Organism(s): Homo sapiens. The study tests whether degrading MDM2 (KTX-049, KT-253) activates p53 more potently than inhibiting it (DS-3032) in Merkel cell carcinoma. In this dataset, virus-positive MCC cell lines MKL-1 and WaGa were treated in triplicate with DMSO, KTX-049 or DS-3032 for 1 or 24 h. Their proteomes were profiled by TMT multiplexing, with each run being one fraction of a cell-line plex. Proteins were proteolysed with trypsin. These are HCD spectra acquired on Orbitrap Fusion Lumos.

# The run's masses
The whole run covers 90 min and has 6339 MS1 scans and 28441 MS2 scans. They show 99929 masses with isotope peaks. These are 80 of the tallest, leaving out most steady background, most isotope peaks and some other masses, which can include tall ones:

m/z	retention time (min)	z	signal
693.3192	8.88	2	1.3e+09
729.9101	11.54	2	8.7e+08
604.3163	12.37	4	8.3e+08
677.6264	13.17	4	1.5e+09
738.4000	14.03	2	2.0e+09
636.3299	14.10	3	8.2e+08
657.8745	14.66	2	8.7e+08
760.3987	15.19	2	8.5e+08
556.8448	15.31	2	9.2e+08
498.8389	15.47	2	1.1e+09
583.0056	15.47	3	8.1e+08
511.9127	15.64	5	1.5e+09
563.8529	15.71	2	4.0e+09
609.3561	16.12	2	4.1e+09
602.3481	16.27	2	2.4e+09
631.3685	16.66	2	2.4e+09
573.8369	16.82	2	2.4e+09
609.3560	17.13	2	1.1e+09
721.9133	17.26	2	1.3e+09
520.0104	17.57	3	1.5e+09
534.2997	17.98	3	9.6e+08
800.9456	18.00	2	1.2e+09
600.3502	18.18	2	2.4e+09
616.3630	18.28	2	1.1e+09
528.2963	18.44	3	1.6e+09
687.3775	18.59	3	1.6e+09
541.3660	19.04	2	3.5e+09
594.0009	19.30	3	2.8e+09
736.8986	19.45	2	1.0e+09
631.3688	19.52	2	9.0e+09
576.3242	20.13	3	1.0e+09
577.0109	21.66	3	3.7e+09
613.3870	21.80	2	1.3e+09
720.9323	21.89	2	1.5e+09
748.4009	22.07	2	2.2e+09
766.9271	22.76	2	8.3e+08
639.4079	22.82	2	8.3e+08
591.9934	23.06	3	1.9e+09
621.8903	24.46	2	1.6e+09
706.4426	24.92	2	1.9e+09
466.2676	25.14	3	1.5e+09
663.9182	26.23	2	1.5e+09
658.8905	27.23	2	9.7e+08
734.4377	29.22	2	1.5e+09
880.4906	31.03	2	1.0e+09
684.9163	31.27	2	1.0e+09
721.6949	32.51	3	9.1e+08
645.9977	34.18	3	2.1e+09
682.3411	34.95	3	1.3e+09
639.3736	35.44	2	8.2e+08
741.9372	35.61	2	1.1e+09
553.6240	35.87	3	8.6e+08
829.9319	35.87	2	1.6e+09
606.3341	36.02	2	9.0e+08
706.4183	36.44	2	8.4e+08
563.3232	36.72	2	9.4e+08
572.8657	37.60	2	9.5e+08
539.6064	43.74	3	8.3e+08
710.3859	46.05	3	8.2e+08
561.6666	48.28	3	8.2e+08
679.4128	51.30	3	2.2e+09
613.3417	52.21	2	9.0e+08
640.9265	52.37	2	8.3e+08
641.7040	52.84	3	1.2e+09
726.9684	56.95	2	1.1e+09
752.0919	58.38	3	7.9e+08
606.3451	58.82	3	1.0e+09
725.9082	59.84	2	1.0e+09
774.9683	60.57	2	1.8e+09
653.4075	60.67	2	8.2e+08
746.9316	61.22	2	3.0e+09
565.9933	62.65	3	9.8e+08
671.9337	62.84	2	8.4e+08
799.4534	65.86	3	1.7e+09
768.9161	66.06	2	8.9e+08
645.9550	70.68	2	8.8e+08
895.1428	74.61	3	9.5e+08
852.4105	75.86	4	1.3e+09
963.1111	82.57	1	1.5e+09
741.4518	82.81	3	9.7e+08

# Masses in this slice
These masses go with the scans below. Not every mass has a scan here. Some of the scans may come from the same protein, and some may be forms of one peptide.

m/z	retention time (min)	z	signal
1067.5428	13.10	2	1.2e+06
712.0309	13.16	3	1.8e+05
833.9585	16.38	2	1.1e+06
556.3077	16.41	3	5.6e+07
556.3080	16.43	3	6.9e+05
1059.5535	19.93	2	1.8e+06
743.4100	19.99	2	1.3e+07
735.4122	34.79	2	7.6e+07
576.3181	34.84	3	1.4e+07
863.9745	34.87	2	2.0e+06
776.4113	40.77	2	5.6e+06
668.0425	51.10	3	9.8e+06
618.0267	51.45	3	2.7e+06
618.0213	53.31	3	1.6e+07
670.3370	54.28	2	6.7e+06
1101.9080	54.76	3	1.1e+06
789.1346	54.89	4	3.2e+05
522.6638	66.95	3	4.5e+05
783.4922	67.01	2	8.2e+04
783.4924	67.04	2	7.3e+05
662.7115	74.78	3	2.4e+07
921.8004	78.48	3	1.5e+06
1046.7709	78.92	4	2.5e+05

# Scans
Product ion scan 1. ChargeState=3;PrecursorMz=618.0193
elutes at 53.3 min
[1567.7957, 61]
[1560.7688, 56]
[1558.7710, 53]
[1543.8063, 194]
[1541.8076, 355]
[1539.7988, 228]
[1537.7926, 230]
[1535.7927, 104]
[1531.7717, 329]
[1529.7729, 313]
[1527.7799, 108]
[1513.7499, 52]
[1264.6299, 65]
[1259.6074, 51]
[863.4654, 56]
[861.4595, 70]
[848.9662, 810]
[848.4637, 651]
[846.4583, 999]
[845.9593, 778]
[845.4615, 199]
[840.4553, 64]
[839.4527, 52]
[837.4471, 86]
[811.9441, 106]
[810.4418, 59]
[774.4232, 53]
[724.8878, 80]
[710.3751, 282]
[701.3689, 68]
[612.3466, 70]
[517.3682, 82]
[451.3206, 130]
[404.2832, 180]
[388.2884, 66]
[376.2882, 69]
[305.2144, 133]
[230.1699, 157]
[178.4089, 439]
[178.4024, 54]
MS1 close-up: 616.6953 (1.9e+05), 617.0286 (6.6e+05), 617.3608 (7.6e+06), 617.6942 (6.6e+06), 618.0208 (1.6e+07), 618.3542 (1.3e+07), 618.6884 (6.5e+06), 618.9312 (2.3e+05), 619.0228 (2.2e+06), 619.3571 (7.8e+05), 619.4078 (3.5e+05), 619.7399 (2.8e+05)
ID: [+304.2071]-VLANNSLSFEK[+304.2071] with a sodium ion in place of a proton (+21.982 Da); the site is not settled, long shot, 30%
From: Signal recognition particle subunit SRP72 (SRP72, O76094), if the peptide is right
Assignments:
m/z 451.3206: y1
m/z 724.8878: y10(2+)
m/z 404.2832: b1
m/z 517.3682: b2
m/z 376.2882: a1
m/z 612.3466: prec-NH3(3+)
m/z 305.2144: whole tag

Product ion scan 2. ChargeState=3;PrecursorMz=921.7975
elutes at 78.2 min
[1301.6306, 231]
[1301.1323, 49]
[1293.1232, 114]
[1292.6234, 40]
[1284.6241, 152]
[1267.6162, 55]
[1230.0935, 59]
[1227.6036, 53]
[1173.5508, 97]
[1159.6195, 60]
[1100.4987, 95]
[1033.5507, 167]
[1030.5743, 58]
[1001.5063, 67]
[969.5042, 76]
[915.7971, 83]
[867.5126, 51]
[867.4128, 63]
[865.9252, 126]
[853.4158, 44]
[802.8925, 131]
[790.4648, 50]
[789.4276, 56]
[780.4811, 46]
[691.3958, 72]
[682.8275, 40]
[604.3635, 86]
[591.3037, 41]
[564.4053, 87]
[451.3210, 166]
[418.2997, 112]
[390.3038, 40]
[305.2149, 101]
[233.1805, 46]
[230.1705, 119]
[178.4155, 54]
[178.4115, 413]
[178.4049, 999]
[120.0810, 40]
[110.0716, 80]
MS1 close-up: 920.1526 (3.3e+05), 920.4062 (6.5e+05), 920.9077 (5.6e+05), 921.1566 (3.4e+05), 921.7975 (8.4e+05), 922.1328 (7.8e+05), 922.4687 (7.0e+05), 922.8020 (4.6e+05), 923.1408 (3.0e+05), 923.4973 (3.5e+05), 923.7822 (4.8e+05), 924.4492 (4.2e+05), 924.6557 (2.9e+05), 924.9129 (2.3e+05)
ID: [+304.2071]-LGESVQDLSSFDEYSSELK[+304.2071] and a sodium ion in place of a proton (+21.982 Da), position not fixed by the fragments, very likely, 90%
From: V-type proton ATPase subunit H (ATP6V1H, Q9UI12)
Assignments:
m/z 451.3210: y1
m/z 564.4053: y2
m/z 780.4811: y4
m/z 867.5126: y5
m/z 1030.5743: y6
m/z 591.3037: y7(2+)
m/z 865.9252: y12(2+)
m/z 1173.5508: y18(2+)
m/z 418.2997: b1
m/z 604.3635: b3
m/z 691.3958: b4
m/z 790.4648: b5
m/z 1033.5507: b7
m/z 390.3038: a1
m/z 915.7971: prec-H2O(3+)
m/z 120.0810: imm(F)
m/z 305.2149: whole tag

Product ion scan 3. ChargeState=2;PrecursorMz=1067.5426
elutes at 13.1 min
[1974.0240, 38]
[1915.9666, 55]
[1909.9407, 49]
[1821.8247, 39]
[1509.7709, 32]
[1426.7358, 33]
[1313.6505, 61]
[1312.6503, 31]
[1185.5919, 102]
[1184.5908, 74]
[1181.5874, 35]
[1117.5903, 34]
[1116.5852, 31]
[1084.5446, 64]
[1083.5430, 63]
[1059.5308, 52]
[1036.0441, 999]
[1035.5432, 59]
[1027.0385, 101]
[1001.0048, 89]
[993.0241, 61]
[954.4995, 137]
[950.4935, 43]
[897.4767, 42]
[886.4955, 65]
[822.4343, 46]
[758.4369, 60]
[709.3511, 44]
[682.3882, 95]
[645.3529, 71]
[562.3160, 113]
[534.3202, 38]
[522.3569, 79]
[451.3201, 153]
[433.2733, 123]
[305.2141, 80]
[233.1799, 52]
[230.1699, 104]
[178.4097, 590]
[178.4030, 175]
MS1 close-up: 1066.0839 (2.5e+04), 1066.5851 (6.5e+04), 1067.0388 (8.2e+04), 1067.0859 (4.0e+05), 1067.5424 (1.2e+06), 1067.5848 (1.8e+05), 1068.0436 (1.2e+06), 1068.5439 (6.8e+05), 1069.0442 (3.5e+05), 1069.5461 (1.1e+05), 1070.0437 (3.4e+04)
ID: [+304.2071]-QEM[+15.9949]LQTEGSQC[+57.0215]AK[+304.2071], near certain, 99%
From: V-type proton ATPase subunit H (ATP6V1H, Q9UI12)
Assignments:
m/z 451.3201: y1
m/z 522.3569: y2
m/z 682.3882: y3
m/z 897.4767: y5
m/z 954.4995: y6
m/z 1083.5430: y7
m/z 1184.5908: y8
m/z 1312.6503: y9
m/z 433.2733: b1
m/z 562.3160: b2
m/z 709.3511: b3
m/z 822.4343: b4
m/z 950.4935: b5
m/z 645.3529: b3-CH4SO
m/z 758.4369: b4-CH4SO
m/z 886.4955: b5-CH4SO
m/z 1116.5852: b7-CH4SO
m/z 534.3202: a2
m/z 1035.5432: prec-CH4SO(2+)
m/z 305.2141: whole tag
m/z 1084.5446: y7 iso1
m/z 1117.5903: b7-CH4SO iso1
m/z 1185.5919: y8 iso1

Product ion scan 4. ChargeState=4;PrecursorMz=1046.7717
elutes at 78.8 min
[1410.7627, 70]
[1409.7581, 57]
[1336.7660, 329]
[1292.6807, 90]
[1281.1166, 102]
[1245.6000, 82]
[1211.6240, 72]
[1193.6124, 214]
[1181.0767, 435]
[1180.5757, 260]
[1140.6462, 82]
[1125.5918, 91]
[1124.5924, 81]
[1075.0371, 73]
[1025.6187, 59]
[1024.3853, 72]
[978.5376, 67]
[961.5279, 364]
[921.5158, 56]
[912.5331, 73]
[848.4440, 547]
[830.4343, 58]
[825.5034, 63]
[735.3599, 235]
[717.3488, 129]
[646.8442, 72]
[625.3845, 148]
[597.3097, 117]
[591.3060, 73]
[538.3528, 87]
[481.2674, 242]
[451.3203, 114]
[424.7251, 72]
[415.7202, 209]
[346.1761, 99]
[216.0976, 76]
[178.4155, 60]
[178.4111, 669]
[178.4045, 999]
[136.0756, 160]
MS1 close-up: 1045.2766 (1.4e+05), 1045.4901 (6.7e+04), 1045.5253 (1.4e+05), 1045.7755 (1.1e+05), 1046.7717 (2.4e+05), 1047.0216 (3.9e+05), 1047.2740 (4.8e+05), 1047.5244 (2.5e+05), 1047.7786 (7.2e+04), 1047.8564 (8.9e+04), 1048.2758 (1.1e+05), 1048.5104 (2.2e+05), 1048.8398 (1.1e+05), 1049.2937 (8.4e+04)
ID: [+304.2071]-NGDGSLLYSVVNTAEPDADEEETHPVDLSSLSSK[+304.2071], very likely, 90%
From: Bromodomain-containing protein 9 (BRD9, Q9H8M2)
Assignments:
m/z 451.3203: y1
m/z 538.3528: y2
m/z 625.3845: y3
m/z 825.5034: y5
m/z 912.5331: y6
m/z 1025.6187: y7
m/z 1140.6462: y8
m/z 1336.7660: y10
m/z 1180.5757: y19(2+)
m/z 591.3060: b3
m/z 735.3599: b5
m/z 848.4440: b6
m/z 961.5279: b7
m/z 1124.5924: b8
m/z 1211.6240: b9
m/z 1409.7581: b11
m/z 717.3488: b5-H2O
m/z 830.4343: b6-H2O
m/z 1193.6124: b9-H2O
m/z 1292.6807: b10-H2O
m/z 216.0976: int(NT)
m/z 136.0756: imm(Y)
m/z 1125.5918: b8 iso1
m/z 1181.0767: y19(2+) iso1
m/z 1410.7627: b11 iso1

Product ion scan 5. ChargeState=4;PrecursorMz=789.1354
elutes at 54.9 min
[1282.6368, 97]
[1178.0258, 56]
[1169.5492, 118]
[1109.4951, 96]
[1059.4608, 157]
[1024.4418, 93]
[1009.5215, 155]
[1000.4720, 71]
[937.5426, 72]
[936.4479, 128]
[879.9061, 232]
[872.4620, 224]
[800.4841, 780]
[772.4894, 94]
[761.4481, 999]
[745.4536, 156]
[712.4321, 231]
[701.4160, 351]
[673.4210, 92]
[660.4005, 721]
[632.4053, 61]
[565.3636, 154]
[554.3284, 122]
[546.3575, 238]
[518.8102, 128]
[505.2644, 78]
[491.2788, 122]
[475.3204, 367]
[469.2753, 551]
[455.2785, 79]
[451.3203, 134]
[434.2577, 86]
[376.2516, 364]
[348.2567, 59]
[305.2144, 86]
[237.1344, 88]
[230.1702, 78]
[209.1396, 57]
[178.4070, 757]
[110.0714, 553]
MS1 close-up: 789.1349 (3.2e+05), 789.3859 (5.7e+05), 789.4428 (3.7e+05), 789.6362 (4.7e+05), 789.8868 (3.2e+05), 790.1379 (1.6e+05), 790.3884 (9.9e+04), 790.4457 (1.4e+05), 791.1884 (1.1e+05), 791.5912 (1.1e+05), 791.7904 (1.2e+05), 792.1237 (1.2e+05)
ID: [+304.2071]-EGPLVHVAC[+57.0215]C[+57.0215]C[+57.0215]GNILC[+57.0215]HC[+57.0215]FNK[+304.2071], near certain, 99%
From: H(+)/Cl(-) exchange transporter 5 (CLCN5, P51795)
Assignments:
m/z 451.3203: y1
m/z 565.3636: y2
m/z 712.4321: y3
m/z 872.4620: y4
m/z 1009.5215: y5
m/z 505.2644: y5(2+)
m/z 1169.5492: y6
m/z 1282.6368: y7
m/z 1059.4608: y14(2+)
m/z 434.2577: b1
m/z 491.2788: b2
m/z 701.4160: b4
m/z 800.4841: b5
m/z 937.5426: b6
m/z 469.2753: b6(2+)
m/z 518.8102: b7(2+)
m/z 554.3284: b8(2+)
m/z 879.9061: b13(2+)
m/z 936.4479: b14(2+)
m/z 673.4210: a4
m/z 772.4894: a5
m/z 209.1396: int(VH-CO)
m/z 237.1344: int(VH)
m/z 110.0714: imm(H)
m/z 305.2144: whole tag

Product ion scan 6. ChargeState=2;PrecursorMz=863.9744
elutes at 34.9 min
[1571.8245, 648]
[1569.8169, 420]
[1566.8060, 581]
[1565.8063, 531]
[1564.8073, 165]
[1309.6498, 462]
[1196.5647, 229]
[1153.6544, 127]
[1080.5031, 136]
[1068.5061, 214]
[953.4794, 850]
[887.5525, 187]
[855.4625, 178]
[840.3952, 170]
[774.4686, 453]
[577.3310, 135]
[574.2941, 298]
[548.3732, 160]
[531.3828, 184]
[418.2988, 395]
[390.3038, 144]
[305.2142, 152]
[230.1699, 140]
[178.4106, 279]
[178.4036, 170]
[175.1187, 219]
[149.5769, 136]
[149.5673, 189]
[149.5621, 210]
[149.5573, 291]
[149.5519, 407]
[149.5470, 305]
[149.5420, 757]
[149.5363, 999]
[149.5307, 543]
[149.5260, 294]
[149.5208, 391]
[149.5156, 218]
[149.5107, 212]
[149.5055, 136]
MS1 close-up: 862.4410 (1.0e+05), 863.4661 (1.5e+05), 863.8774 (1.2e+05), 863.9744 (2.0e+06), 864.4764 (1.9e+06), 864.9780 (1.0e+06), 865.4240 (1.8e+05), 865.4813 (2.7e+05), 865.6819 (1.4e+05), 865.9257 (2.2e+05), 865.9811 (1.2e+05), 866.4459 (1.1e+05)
ID: [+304.2071]-LLQDLHEAQAER, near certain, 99%
From: Bromodomain-containing protein 9 (BRD9, Q9H8M2)
Assignments:
m/z 175.1187: y1
m/z 574.2941: y5
m/z 840.3952: y7
m/z 953.4794: y8
m/z 1068.5061: y9
m/z 1196.5647: y10
m/z 1309.6498: y11
m/z 418.2988: b1
m/z 531.3828: b2
m/z 774.4686: b4
m/z 887.5525: b5
m/z 1153.6544: b7
m/z 577.3310: b7(2+)
m/z 390.3038: a1
m/z 855.4625: prec-NH3(2+)
m/z 305.2142: whole tag

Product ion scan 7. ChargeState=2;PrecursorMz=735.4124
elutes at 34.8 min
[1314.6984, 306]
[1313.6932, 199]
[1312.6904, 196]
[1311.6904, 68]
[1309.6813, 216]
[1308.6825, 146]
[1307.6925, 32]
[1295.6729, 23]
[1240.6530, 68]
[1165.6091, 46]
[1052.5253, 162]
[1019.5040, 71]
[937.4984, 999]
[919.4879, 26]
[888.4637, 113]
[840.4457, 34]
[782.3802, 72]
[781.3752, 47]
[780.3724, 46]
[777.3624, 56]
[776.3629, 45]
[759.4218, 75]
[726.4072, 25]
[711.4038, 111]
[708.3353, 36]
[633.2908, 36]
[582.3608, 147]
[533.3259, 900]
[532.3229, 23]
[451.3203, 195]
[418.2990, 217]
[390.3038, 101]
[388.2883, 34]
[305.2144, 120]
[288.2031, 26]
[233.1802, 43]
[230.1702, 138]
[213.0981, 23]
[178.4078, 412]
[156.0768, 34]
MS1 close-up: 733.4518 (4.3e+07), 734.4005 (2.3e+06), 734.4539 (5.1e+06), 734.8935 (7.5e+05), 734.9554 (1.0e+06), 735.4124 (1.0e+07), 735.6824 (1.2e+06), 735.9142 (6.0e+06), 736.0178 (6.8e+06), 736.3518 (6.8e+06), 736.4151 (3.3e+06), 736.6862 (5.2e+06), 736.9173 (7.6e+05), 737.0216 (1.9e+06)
ID: [+304.2071]-LDPEEMK[+304.2071], near certain, 99%
From: Mitochondrial import receptor subunit TOM5 homolog (TOMM5, Q8N4H5)
Assignments:
m/z 451.3203: y1
m/z 582.3608: y2
m/z 711.4038: y3
m/z 840.4457: y4
m/z 937.4984: y5
m/z 1052.5253: y6
m/z 418.2990: b1
m/z 533.3259: b2
m/z 759.4218: b4
m/z 888.4637: b5
m/z 1019.5040: b6
m/z 919.4879: y5-H2O
m/z 390.3038: a1
m/z 726.4072: prec-H2O(2+)
m/z 305.2144: whole tag

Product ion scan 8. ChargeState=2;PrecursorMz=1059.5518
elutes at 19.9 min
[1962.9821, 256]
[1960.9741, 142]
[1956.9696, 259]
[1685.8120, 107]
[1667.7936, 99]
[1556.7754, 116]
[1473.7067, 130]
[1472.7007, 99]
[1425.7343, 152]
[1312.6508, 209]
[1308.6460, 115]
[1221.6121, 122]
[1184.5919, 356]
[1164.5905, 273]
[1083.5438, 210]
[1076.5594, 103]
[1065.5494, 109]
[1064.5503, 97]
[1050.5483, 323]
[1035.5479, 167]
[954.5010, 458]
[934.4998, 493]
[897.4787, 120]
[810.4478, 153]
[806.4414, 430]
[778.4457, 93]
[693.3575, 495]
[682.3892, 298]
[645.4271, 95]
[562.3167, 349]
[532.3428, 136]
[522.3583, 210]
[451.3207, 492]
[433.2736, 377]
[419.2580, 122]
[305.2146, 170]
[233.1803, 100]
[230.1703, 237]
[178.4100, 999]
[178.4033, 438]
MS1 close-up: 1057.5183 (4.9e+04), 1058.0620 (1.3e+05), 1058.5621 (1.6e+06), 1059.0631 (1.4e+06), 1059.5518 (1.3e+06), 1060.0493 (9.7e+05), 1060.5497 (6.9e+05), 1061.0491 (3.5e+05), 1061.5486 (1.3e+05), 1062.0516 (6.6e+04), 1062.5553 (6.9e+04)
Against scan 3, this peptide measures about 15.98 Da lighter. Recurring here: that scan's y1, y2, y3, y5, y6, y7, y8 and y9. Shifted by that mass: scan 3's b3 to 693.3575, b4 to 806.4414, b5 to 934.4998.
ID: [+304.2071]-QEMLQTEGSQC[+57.0215]AK[+304.2071], very likely, 90%
From: V-type proton ATPase subunit H (ATP6V1H, Q9UI12)
Assignments:
m/z 451.3207: y1
m/z 522.3583: y2
m/z 682.3892: y3
m/z 810.4478: y4
m/z 897.4787: y5
m/z 954.5010: y6
m/z 1083.5438: y7
m/z 1184.5919: y8
m/z 1312.6508: y9
m/z 1425.7343: y10
m/z 1556.7754: y11
m/z 1685.8120: y12
m/z 433.2736: b1
m/z 562.3167: b2
m/z 693.3575: b3
m/z 806.4414: b4
m/z 934.4998: b5
m/z 1035.5479: b6
m/z 1164.5905: b7
m/z 1221.6121: b8
m/z 1308.6460: b9
m/z 778.4457: a4
m/z 1050.5483: prec-H2O(2+)
m/z 305.2146: whole tag

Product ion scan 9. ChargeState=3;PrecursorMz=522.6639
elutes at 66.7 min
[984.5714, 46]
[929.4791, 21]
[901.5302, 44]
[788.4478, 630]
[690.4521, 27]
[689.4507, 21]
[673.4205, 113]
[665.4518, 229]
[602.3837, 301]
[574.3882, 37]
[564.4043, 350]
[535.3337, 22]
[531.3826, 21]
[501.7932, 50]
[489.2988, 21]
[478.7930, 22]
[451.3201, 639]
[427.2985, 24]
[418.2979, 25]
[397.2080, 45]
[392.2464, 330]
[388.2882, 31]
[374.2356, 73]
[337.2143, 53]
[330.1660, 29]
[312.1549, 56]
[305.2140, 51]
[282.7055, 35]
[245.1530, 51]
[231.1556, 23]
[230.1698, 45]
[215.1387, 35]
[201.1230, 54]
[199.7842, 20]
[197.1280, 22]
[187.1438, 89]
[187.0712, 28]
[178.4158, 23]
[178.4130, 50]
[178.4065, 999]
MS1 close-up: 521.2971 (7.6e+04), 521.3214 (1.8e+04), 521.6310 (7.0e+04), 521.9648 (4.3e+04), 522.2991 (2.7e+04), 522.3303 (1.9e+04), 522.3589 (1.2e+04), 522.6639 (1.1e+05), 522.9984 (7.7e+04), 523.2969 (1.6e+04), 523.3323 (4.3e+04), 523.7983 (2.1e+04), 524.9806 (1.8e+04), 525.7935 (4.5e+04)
ID: [+304.2071]-SPLADLTLK[+304.2071], near certain, 99%
From: FGGY carbohydrate kinase domain-containing protein (FGGY, Q96C11)
Assignments:
m/z 451.3201: y1
m/z 564.4043: y2
m/z 282.7055: y2(2+)
m/z 665.4518: y3
m/z 392.2464: b1
m/z 489.2988: b2
m/z 602.3837: b3
m/z 673.4205: b4
m/z 788.4478: b5
m/z 901.5302: b6
m/z 984.5714: b7-H2O
m/z 574.3882: a3
m/z 187.0712: int(AD)
m/z 187.1438: int(LT-CO)
m/z 197.1280: int(LT-H2O)
m/z 215.1387: int(LT)
m/z 312.1549: int(DLT-H2O)
m/z 330.1660: int(DLT)
m/z 397.2080: int(PLAD)
m/z 305.2140: whole tag

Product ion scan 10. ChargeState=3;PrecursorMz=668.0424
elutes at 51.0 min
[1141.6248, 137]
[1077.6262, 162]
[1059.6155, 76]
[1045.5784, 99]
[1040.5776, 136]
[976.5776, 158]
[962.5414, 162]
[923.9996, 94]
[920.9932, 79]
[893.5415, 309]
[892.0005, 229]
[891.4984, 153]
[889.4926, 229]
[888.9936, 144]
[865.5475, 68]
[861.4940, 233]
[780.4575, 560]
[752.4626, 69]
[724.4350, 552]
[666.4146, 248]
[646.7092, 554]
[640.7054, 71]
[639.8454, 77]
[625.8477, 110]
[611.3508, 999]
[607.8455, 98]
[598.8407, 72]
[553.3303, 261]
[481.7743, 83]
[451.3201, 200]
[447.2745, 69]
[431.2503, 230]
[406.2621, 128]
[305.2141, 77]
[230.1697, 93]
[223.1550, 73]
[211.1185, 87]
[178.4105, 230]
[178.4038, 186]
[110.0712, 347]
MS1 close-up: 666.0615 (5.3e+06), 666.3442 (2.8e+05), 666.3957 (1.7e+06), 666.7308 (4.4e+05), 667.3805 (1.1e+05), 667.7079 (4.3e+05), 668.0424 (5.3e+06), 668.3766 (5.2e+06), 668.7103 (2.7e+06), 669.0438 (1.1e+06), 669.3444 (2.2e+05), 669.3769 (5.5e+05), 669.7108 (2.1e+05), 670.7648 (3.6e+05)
ID: [+304.2071]-TFINLM[+15.9949]THIC[+57.0215]K[+304.2071], near certain, 99%
From: V-type proton ATPase subunit H (ATP6V1H, Q9UI12)
Assignments:
m/z 451.3201: y1
m/z 611.3508: y2
m/z 724.4350: y3
m/z 861.4940: y4
m/z 431.2503: y4(2+)
m/z 962.5414: y5
m/z 481.7743: y5(2+)
m/z 406.2621: b1
m/z 553.3303: b2
m/z 666.4146: b3
m/z 780.4575: b4
m/z 893.5415: b5
m/z 1040.5776: b6
m/z 1141.6248: b7
m/z 639.8454: b8(2+)
m/z 1045.5784: y6-CH4SO
m/z 976.5776: b6-CH4SO
m/z 1077.6262: b7-CH4SO
m/z 752.4626: a4
m/z 865.5475: a5
m/z 646.7092: prec-CH4SO(3+)
m/z 110.0712: imm(H)
m/z 305.2141: whole tag

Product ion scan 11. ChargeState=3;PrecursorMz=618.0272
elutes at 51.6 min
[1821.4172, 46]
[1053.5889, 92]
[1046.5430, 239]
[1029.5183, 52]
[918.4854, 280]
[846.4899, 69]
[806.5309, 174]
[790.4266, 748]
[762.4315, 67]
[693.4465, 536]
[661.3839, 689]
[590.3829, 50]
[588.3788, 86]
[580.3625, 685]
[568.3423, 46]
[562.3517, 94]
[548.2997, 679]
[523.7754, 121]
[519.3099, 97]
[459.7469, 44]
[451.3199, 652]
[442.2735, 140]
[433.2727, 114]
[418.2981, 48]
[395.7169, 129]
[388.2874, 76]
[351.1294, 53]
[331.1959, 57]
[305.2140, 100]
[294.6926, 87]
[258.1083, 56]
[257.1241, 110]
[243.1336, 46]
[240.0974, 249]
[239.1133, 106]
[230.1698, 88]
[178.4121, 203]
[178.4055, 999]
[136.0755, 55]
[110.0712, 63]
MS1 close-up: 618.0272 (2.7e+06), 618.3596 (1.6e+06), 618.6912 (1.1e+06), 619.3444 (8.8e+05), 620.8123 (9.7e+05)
ID: [+304.2071]-QDLEQQLLEK[+304.2071], near certain, 99%
From: Golgin subfamily A member 1 (GOLGA1, Q92805)
Assignments:
m/z 451.3199: y1
m/z 580.3625: y2
m/z 693.4465: y3
m/z 806.5309: y4
m/z 433.2727: b1
m/z 548.2997: b2
m/z 661.3839: b3
m/z 790.4266: b4
m/z 918.4854: b5
m/z 1046.5430: b6
m/z 562.3517: y2-H2O
m/z 1029.5183: b6-NH3
m/z 762.4315: a4
m/z 240.0974: int(EQ-H2O)
m/z 243.1336: int(LE)
m/z 257.1241: int(QQ)
m/z 258.1083: int(EQ)
m/z 305.2140: whole tag

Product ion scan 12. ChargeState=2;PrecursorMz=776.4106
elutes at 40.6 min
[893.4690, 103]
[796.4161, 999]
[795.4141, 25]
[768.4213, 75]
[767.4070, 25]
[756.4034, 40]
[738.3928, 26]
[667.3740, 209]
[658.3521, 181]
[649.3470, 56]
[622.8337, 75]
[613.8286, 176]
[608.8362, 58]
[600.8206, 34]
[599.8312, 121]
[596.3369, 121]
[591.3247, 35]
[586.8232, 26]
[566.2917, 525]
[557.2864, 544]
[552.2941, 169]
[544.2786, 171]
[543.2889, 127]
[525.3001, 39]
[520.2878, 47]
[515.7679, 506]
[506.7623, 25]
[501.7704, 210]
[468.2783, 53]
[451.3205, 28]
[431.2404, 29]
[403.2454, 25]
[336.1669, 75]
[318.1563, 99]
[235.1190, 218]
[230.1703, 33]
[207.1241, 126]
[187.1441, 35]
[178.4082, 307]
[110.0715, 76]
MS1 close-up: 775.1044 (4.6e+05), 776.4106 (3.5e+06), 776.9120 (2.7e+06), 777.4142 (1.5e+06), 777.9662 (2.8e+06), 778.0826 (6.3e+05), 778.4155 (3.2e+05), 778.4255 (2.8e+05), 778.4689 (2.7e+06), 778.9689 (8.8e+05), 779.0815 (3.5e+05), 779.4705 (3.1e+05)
ID: [+304.2071]-YGAAEPHTIAAF, near certain, 99%
From: NEDD8-activating enzyme E1 regulatory subunit (NAE1, Q13564)
Assignments:
m/z 756.4034: y7
m/z 468.2783: b1
m/z 525.3001: b2
m/z 596.3369: b3
m/z 667.3740: b4
m/z 796.4161: b5
m/z 893.4690: b6
m/z 515.7679: b7(2+)
m/z 566.2917: b8(2+)
m/z 622.8337: b9(2+)
m/z 658.3521: b10(2+)
m/z 738.3928: y7-H2O
m/z 506.7623: b7-H2O(2+)
m/z 557.2864: b8-H2O(2+)
m/z 613.8286: b9-H2O(2+)
m/z 649.3470: b10-H2O(2+)
m/z 768.4213: a5
m/z 767.4070: prec-H2O(2+)
m/z 207.1241: int(PH-CO)
m/z 235.1190: int(PH)
m/z 318.1563: int(PHT-H2O)
m/z 336.1669: int(PHT)
m/z 520.2878: int(PHTIA)
m/z 591.3247: int(PHTIAA)
m/z 110.0715: imm(H)

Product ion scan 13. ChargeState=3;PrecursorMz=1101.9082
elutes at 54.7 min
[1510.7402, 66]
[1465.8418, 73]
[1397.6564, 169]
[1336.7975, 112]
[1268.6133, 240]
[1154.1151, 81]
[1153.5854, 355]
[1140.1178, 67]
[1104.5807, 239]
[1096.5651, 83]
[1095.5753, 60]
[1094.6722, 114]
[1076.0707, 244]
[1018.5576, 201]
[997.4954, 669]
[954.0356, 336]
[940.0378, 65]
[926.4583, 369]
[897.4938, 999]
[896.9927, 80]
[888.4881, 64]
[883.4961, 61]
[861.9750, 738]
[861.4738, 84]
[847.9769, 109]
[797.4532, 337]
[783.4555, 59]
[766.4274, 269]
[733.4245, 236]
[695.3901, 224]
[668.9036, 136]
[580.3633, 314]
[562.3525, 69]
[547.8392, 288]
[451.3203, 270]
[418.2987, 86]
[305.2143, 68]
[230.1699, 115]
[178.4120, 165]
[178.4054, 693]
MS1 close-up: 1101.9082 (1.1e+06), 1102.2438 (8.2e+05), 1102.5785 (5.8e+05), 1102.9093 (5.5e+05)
ID: [+304.2071]-IK[+304.2071]EDLEEQEALEDGVAC[+57.0215]ADEK[+304.2071], near certain, 99%
From: Small subunit processome component 20 homolog (UTP20, O75691)
Assignments:
m/z 451.3203: y1
m/z 580.3633: y2
m/z 695.3901: y3
m/z 766.4274: y4
m/z 926.4583: y5
m/z 997.4954: y6
m/z 1096.5651: y7
m/z 1153.5854: y8
m/z 1268.6133: y9
m/z 1397.6564: y10
m/z 1510.7402: y11
m/z 418.2987: b1
m/z 1094.6722: b4
m/z 547.8392: b4(2+)
m/z 1336.7975: b6
m/z 668.9036: b6(2+)
m/z 1465.8418: b7
m/z 733.4245: b7(2+)
m/z 797.4532: b8(2+)
m/z 861.9750: b9(2+)
m/z 897.4938: b10(2+)
m/z 954.0356: b11(2+)
m/z 1018.5576: b12(2+)
m/z 1076.0707: b13(2+)
m/z 1104.5807: b14(2+)
m/z 1154.1151: b15(2+)
m/z 562.3525: y2-H2O
m/z 888.4881: b10-H2O(2+)
m/z 1095.5753: b14-H2O(2+)
m/z 305.2143: whole tag

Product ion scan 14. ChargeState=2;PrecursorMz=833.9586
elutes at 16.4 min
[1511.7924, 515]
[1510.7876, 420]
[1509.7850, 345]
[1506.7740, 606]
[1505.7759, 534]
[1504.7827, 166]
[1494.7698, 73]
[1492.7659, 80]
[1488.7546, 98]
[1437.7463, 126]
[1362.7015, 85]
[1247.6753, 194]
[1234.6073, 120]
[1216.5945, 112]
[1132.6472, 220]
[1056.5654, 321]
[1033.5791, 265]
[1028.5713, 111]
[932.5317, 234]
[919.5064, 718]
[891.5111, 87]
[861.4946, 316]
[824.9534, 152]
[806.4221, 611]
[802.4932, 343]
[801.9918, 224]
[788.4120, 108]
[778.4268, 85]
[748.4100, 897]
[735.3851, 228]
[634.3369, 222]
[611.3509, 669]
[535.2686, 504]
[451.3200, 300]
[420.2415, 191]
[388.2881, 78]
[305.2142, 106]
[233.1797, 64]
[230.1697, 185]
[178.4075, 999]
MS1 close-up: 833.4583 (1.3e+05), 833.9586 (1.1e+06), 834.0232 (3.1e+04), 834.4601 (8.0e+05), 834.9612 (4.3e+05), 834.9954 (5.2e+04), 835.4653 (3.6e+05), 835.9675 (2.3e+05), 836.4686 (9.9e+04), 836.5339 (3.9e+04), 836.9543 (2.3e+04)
ID: [+304.2071]-DDVTALHC[+57.0215]K[+304.2071], near certain, 99%
From: Signal recognition particle subunit SRP72 (SRP72, O76094)
Assignments:
m/z 451.3200: y1
m/z 611.3509: y2
m/z 748.4100: y3
m/z 861.4946: y4
m/z 932.5317: y5
m/z 1033.5791: y6
m/z 1132.6472: y7
m/z 1247.6753: y8
m/z 420.2415: b1
m/z 535.2686: b2
m/z 634.3369: b3
m/z 735.3851: b4
m/z 806.4221: b5
m/z 919.5064: b6
m/z 1056.5654: b7
m/z 1216.5945: b8
m/z 788.4120: b5-H2O
m/z 778.4268: a5
m/z 891.5111: a6
m/z 1028.5713: a7
m/z 824.9534: prec-H2O(2+)
m/z 305.2142: whole tag

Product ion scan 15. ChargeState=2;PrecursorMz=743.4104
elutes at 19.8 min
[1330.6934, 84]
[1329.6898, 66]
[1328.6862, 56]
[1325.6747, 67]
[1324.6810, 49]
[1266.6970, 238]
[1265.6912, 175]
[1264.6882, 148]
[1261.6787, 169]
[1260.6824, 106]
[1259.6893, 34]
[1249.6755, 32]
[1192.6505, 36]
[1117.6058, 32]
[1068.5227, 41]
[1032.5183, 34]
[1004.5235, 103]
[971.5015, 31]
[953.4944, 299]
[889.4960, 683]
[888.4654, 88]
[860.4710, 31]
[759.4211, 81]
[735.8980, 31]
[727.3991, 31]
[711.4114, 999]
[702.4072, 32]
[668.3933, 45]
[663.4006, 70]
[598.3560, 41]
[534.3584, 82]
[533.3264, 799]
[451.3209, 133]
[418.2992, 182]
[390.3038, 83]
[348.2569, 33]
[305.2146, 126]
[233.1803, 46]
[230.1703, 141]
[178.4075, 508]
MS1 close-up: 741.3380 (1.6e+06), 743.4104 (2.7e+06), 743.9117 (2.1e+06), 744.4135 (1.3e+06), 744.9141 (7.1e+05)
Compared with scan 7, the neutral mass is about 16.00 Da heavier. The peaks in common include that scan's b1, b2, b4, b5 and y1. Shifted by that mass: that scan's y2 to 598.3560, y3 to 727.3991, y5 to 953.4944, y6 to 1068.5227.
ID: [+304.2071]-LDPEEM[+15.9949]K[+304.2071], near certain, 99%
From: Mitochondrial import receptor subunit TOM5 homolog (TOMM5, Q8N4H5)
Assignments:
m/z 451.3209: y1
m/z 598.3560: y2
m/z 727.3991: y3
m/z 953.4944: y5
m/z 1068.5227: y6
m/z 418.2992: b1
m/z 533.3264: b2
m/z 759.4211: b4
m/z 888.4654: b5
m/z 534.3584: y2-CH4SO
m/z 663.4006: y3-CH4SO
m/z 889.4960: y5-CH4SO
m/z 1004.5235: y6-CH4SO
m/z 971.5015: b6-CH4SO
m/z 390.3038: a1
m/z 860.4710: a5
m/z 711.4114: prec-CH4SO(2+)
m/z 305.2146: whole tag

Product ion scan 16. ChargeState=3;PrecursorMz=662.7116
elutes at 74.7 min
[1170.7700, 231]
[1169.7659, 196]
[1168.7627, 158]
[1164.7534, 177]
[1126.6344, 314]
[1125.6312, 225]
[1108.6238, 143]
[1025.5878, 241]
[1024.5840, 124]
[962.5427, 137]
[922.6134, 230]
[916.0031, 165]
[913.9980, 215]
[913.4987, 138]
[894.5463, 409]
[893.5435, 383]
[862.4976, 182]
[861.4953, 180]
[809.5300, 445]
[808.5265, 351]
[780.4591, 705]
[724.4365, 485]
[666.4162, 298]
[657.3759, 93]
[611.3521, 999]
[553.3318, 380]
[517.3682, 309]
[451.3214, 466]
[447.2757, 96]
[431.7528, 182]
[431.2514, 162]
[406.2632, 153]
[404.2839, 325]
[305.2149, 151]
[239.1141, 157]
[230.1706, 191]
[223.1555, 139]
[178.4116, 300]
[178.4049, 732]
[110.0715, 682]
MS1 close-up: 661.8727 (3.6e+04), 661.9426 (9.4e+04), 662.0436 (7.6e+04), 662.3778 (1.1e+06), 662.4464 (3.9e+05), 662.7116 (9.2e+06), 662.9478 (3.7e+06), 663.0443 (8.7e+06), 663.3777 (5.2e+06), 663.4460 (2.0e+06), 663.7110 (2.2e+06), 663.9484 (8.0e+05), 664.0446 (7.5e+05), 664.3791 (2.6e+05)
Compared with scan 10, the neutral mass is about 15.99 Da lighter. The peaks in common include that scan's b4, b5, y1, y2, y3, y4, y4(2+) and y5. Shifted by that mass: scan 10's b6 to 1024.5840, b7 to 1125.6312.
ID: [+304.2071]-TFINLMTHIC[+57.0215]K[+304.2071], near certain, 99%
From: V-type proton ATPase subunit H (ATP6V1H, Q9UI12)
Assignments:
m/z 451.3214: y1
m/z 611.3521: y2
m/z 724.4365: y3
m/z 861.4953: y4
m/z 431.2514: y4(2+)
m/z 962.5427: y5
m/z 406.2632: b1
m/z 553.3318: b2
m/z 666.4162: b3
m/z 780.4591: b4
m/z 893.5435: b5
m/z 1024.5840: b6
m/z 1125.6312: b7
m/z 239.1141: int(TH)
m/z 110.0715: imm(H)
m/z 305.2149: whole tag
m/z 862.4976: y4 iso1
m/z 894.5463: b5 iso1
m/z 1126.6344: b7 iso1

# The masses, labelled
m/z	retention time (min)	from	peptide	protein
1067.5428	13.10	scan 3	[+304.2071]-QEM[+15.9949]LQTEGSQC[+57.0215]AK[+304.2071]	ATP6V1H
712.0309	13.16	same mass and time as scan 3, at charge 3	[+304.2071]-QEM[+15.9949]LQTEGSQC[+57.0215]AK[+304.2071]	ATP6V1H
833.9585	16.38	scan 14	[+304.2071]-DDVTALHC[+57.0215]K[+304.2071]	SRP72
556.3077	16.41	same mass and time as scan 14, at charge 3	[+304.2071]-DDVTALHC[+57.0215]K[+304.2071]	SRP72
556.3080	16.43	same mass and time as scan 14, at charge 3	[+304.2071]-DDVTALHC[+57.0215]K[+304.2071]	SRP72
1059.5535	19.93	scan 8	[+304.2071]-QEMLQTEGSQC[+57.0215]AK[+304.2071]	ATP6V1H
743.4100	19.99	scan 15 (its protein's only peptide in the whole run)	[+304.2071]-LDPEEM[+15.9949]K[+304.2071]	TOMM5 (rests on one peptide)
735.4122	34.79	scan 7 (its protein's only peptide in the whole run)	[+304.2071]-LDPEEMK[+304.2071]	TOMM5 (rests on one peptide)
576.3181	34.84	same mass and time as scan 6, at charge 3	[+304.2071]-LLQDLHEAQAER	BRD9
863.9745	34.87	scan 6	[+304.2071]-LLQDLHEAQAER	BRD9
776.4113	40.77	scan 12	[+304.2071]-YGAAEPHTIAAF	NAE1
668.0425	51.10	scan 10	[+304.2071]-TFINLM[+15.9949]THIC[+57.0215]K[+304.2071]	ATP6V1H
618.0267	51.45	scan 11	[+304.2071]-QDLEQQLLEK[+304.2071]	GOLGA1
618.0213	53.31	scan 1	[+304.2071]-VLANNSLSFEK[+304.2071] and a sodium ion in place of a proton (+21.982 Da), position not fixed by the fragments (only a guess)	SRP72, if the peptide is right
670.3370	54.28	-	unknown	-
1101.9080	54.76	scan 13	[+304.2071]-IK[+304.2071]EDLEEQEALEDGVAC[+57.0215]ADEK[+304.2071]	UTP20
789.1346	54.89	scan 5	[+304.2071]-EGPLVHVAC[+57.0215]C[+57.0215]C[+57.0215]GNILC[+57.0215]HC[+57.0215]FNK[+304.2071]	CLCN5
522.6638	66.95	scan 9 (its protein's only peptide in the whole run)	[+304.2071]-SPLADLTLK[+304.2071]	FGGY (rests on one peptide)
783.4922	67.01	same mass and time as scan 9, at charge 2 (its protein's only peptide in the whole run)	[+304.2071]-SPLADLTLK[+304.2071]	FGGY (rests on one peptide)
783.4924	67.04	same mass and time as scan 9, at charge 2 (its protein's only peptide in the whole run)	[+304.2071]-SPLADLTLK[+304.2071]	FGGY (rests on one peptide)
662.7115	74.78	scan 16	[+304.2071]-TFINLMTHIC[+57.0215]K[+304.2071]	ATP6V1H
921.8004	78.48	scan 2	[+304.2071]-LGESVQDLSSFDEYSSELK[+304.2071] + a sodium ion in place of a proton (+21.982 Da) (site open)	ATP6V1H
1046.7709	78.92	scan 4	[+304.2071]-NGDGSLLYSVVNTAEPDADEEETHPVDLSSLSSK[+304.2071]	BRD9

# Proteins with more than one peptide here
- Scans 2, 3, 8, 10 and 16: 3 peptides of V-type proton ATPase subunit H (ATP6V1H, Q9UI12). These scans cover residues 63-86 and 342-360 of its 483 residues.
- Scans 4 and 6: 2 peptides of Bromodomain-containing protein 9 (BRD9, Q9H8M2). These scans cover residues 329-362 and 530-541 of its 597 residues.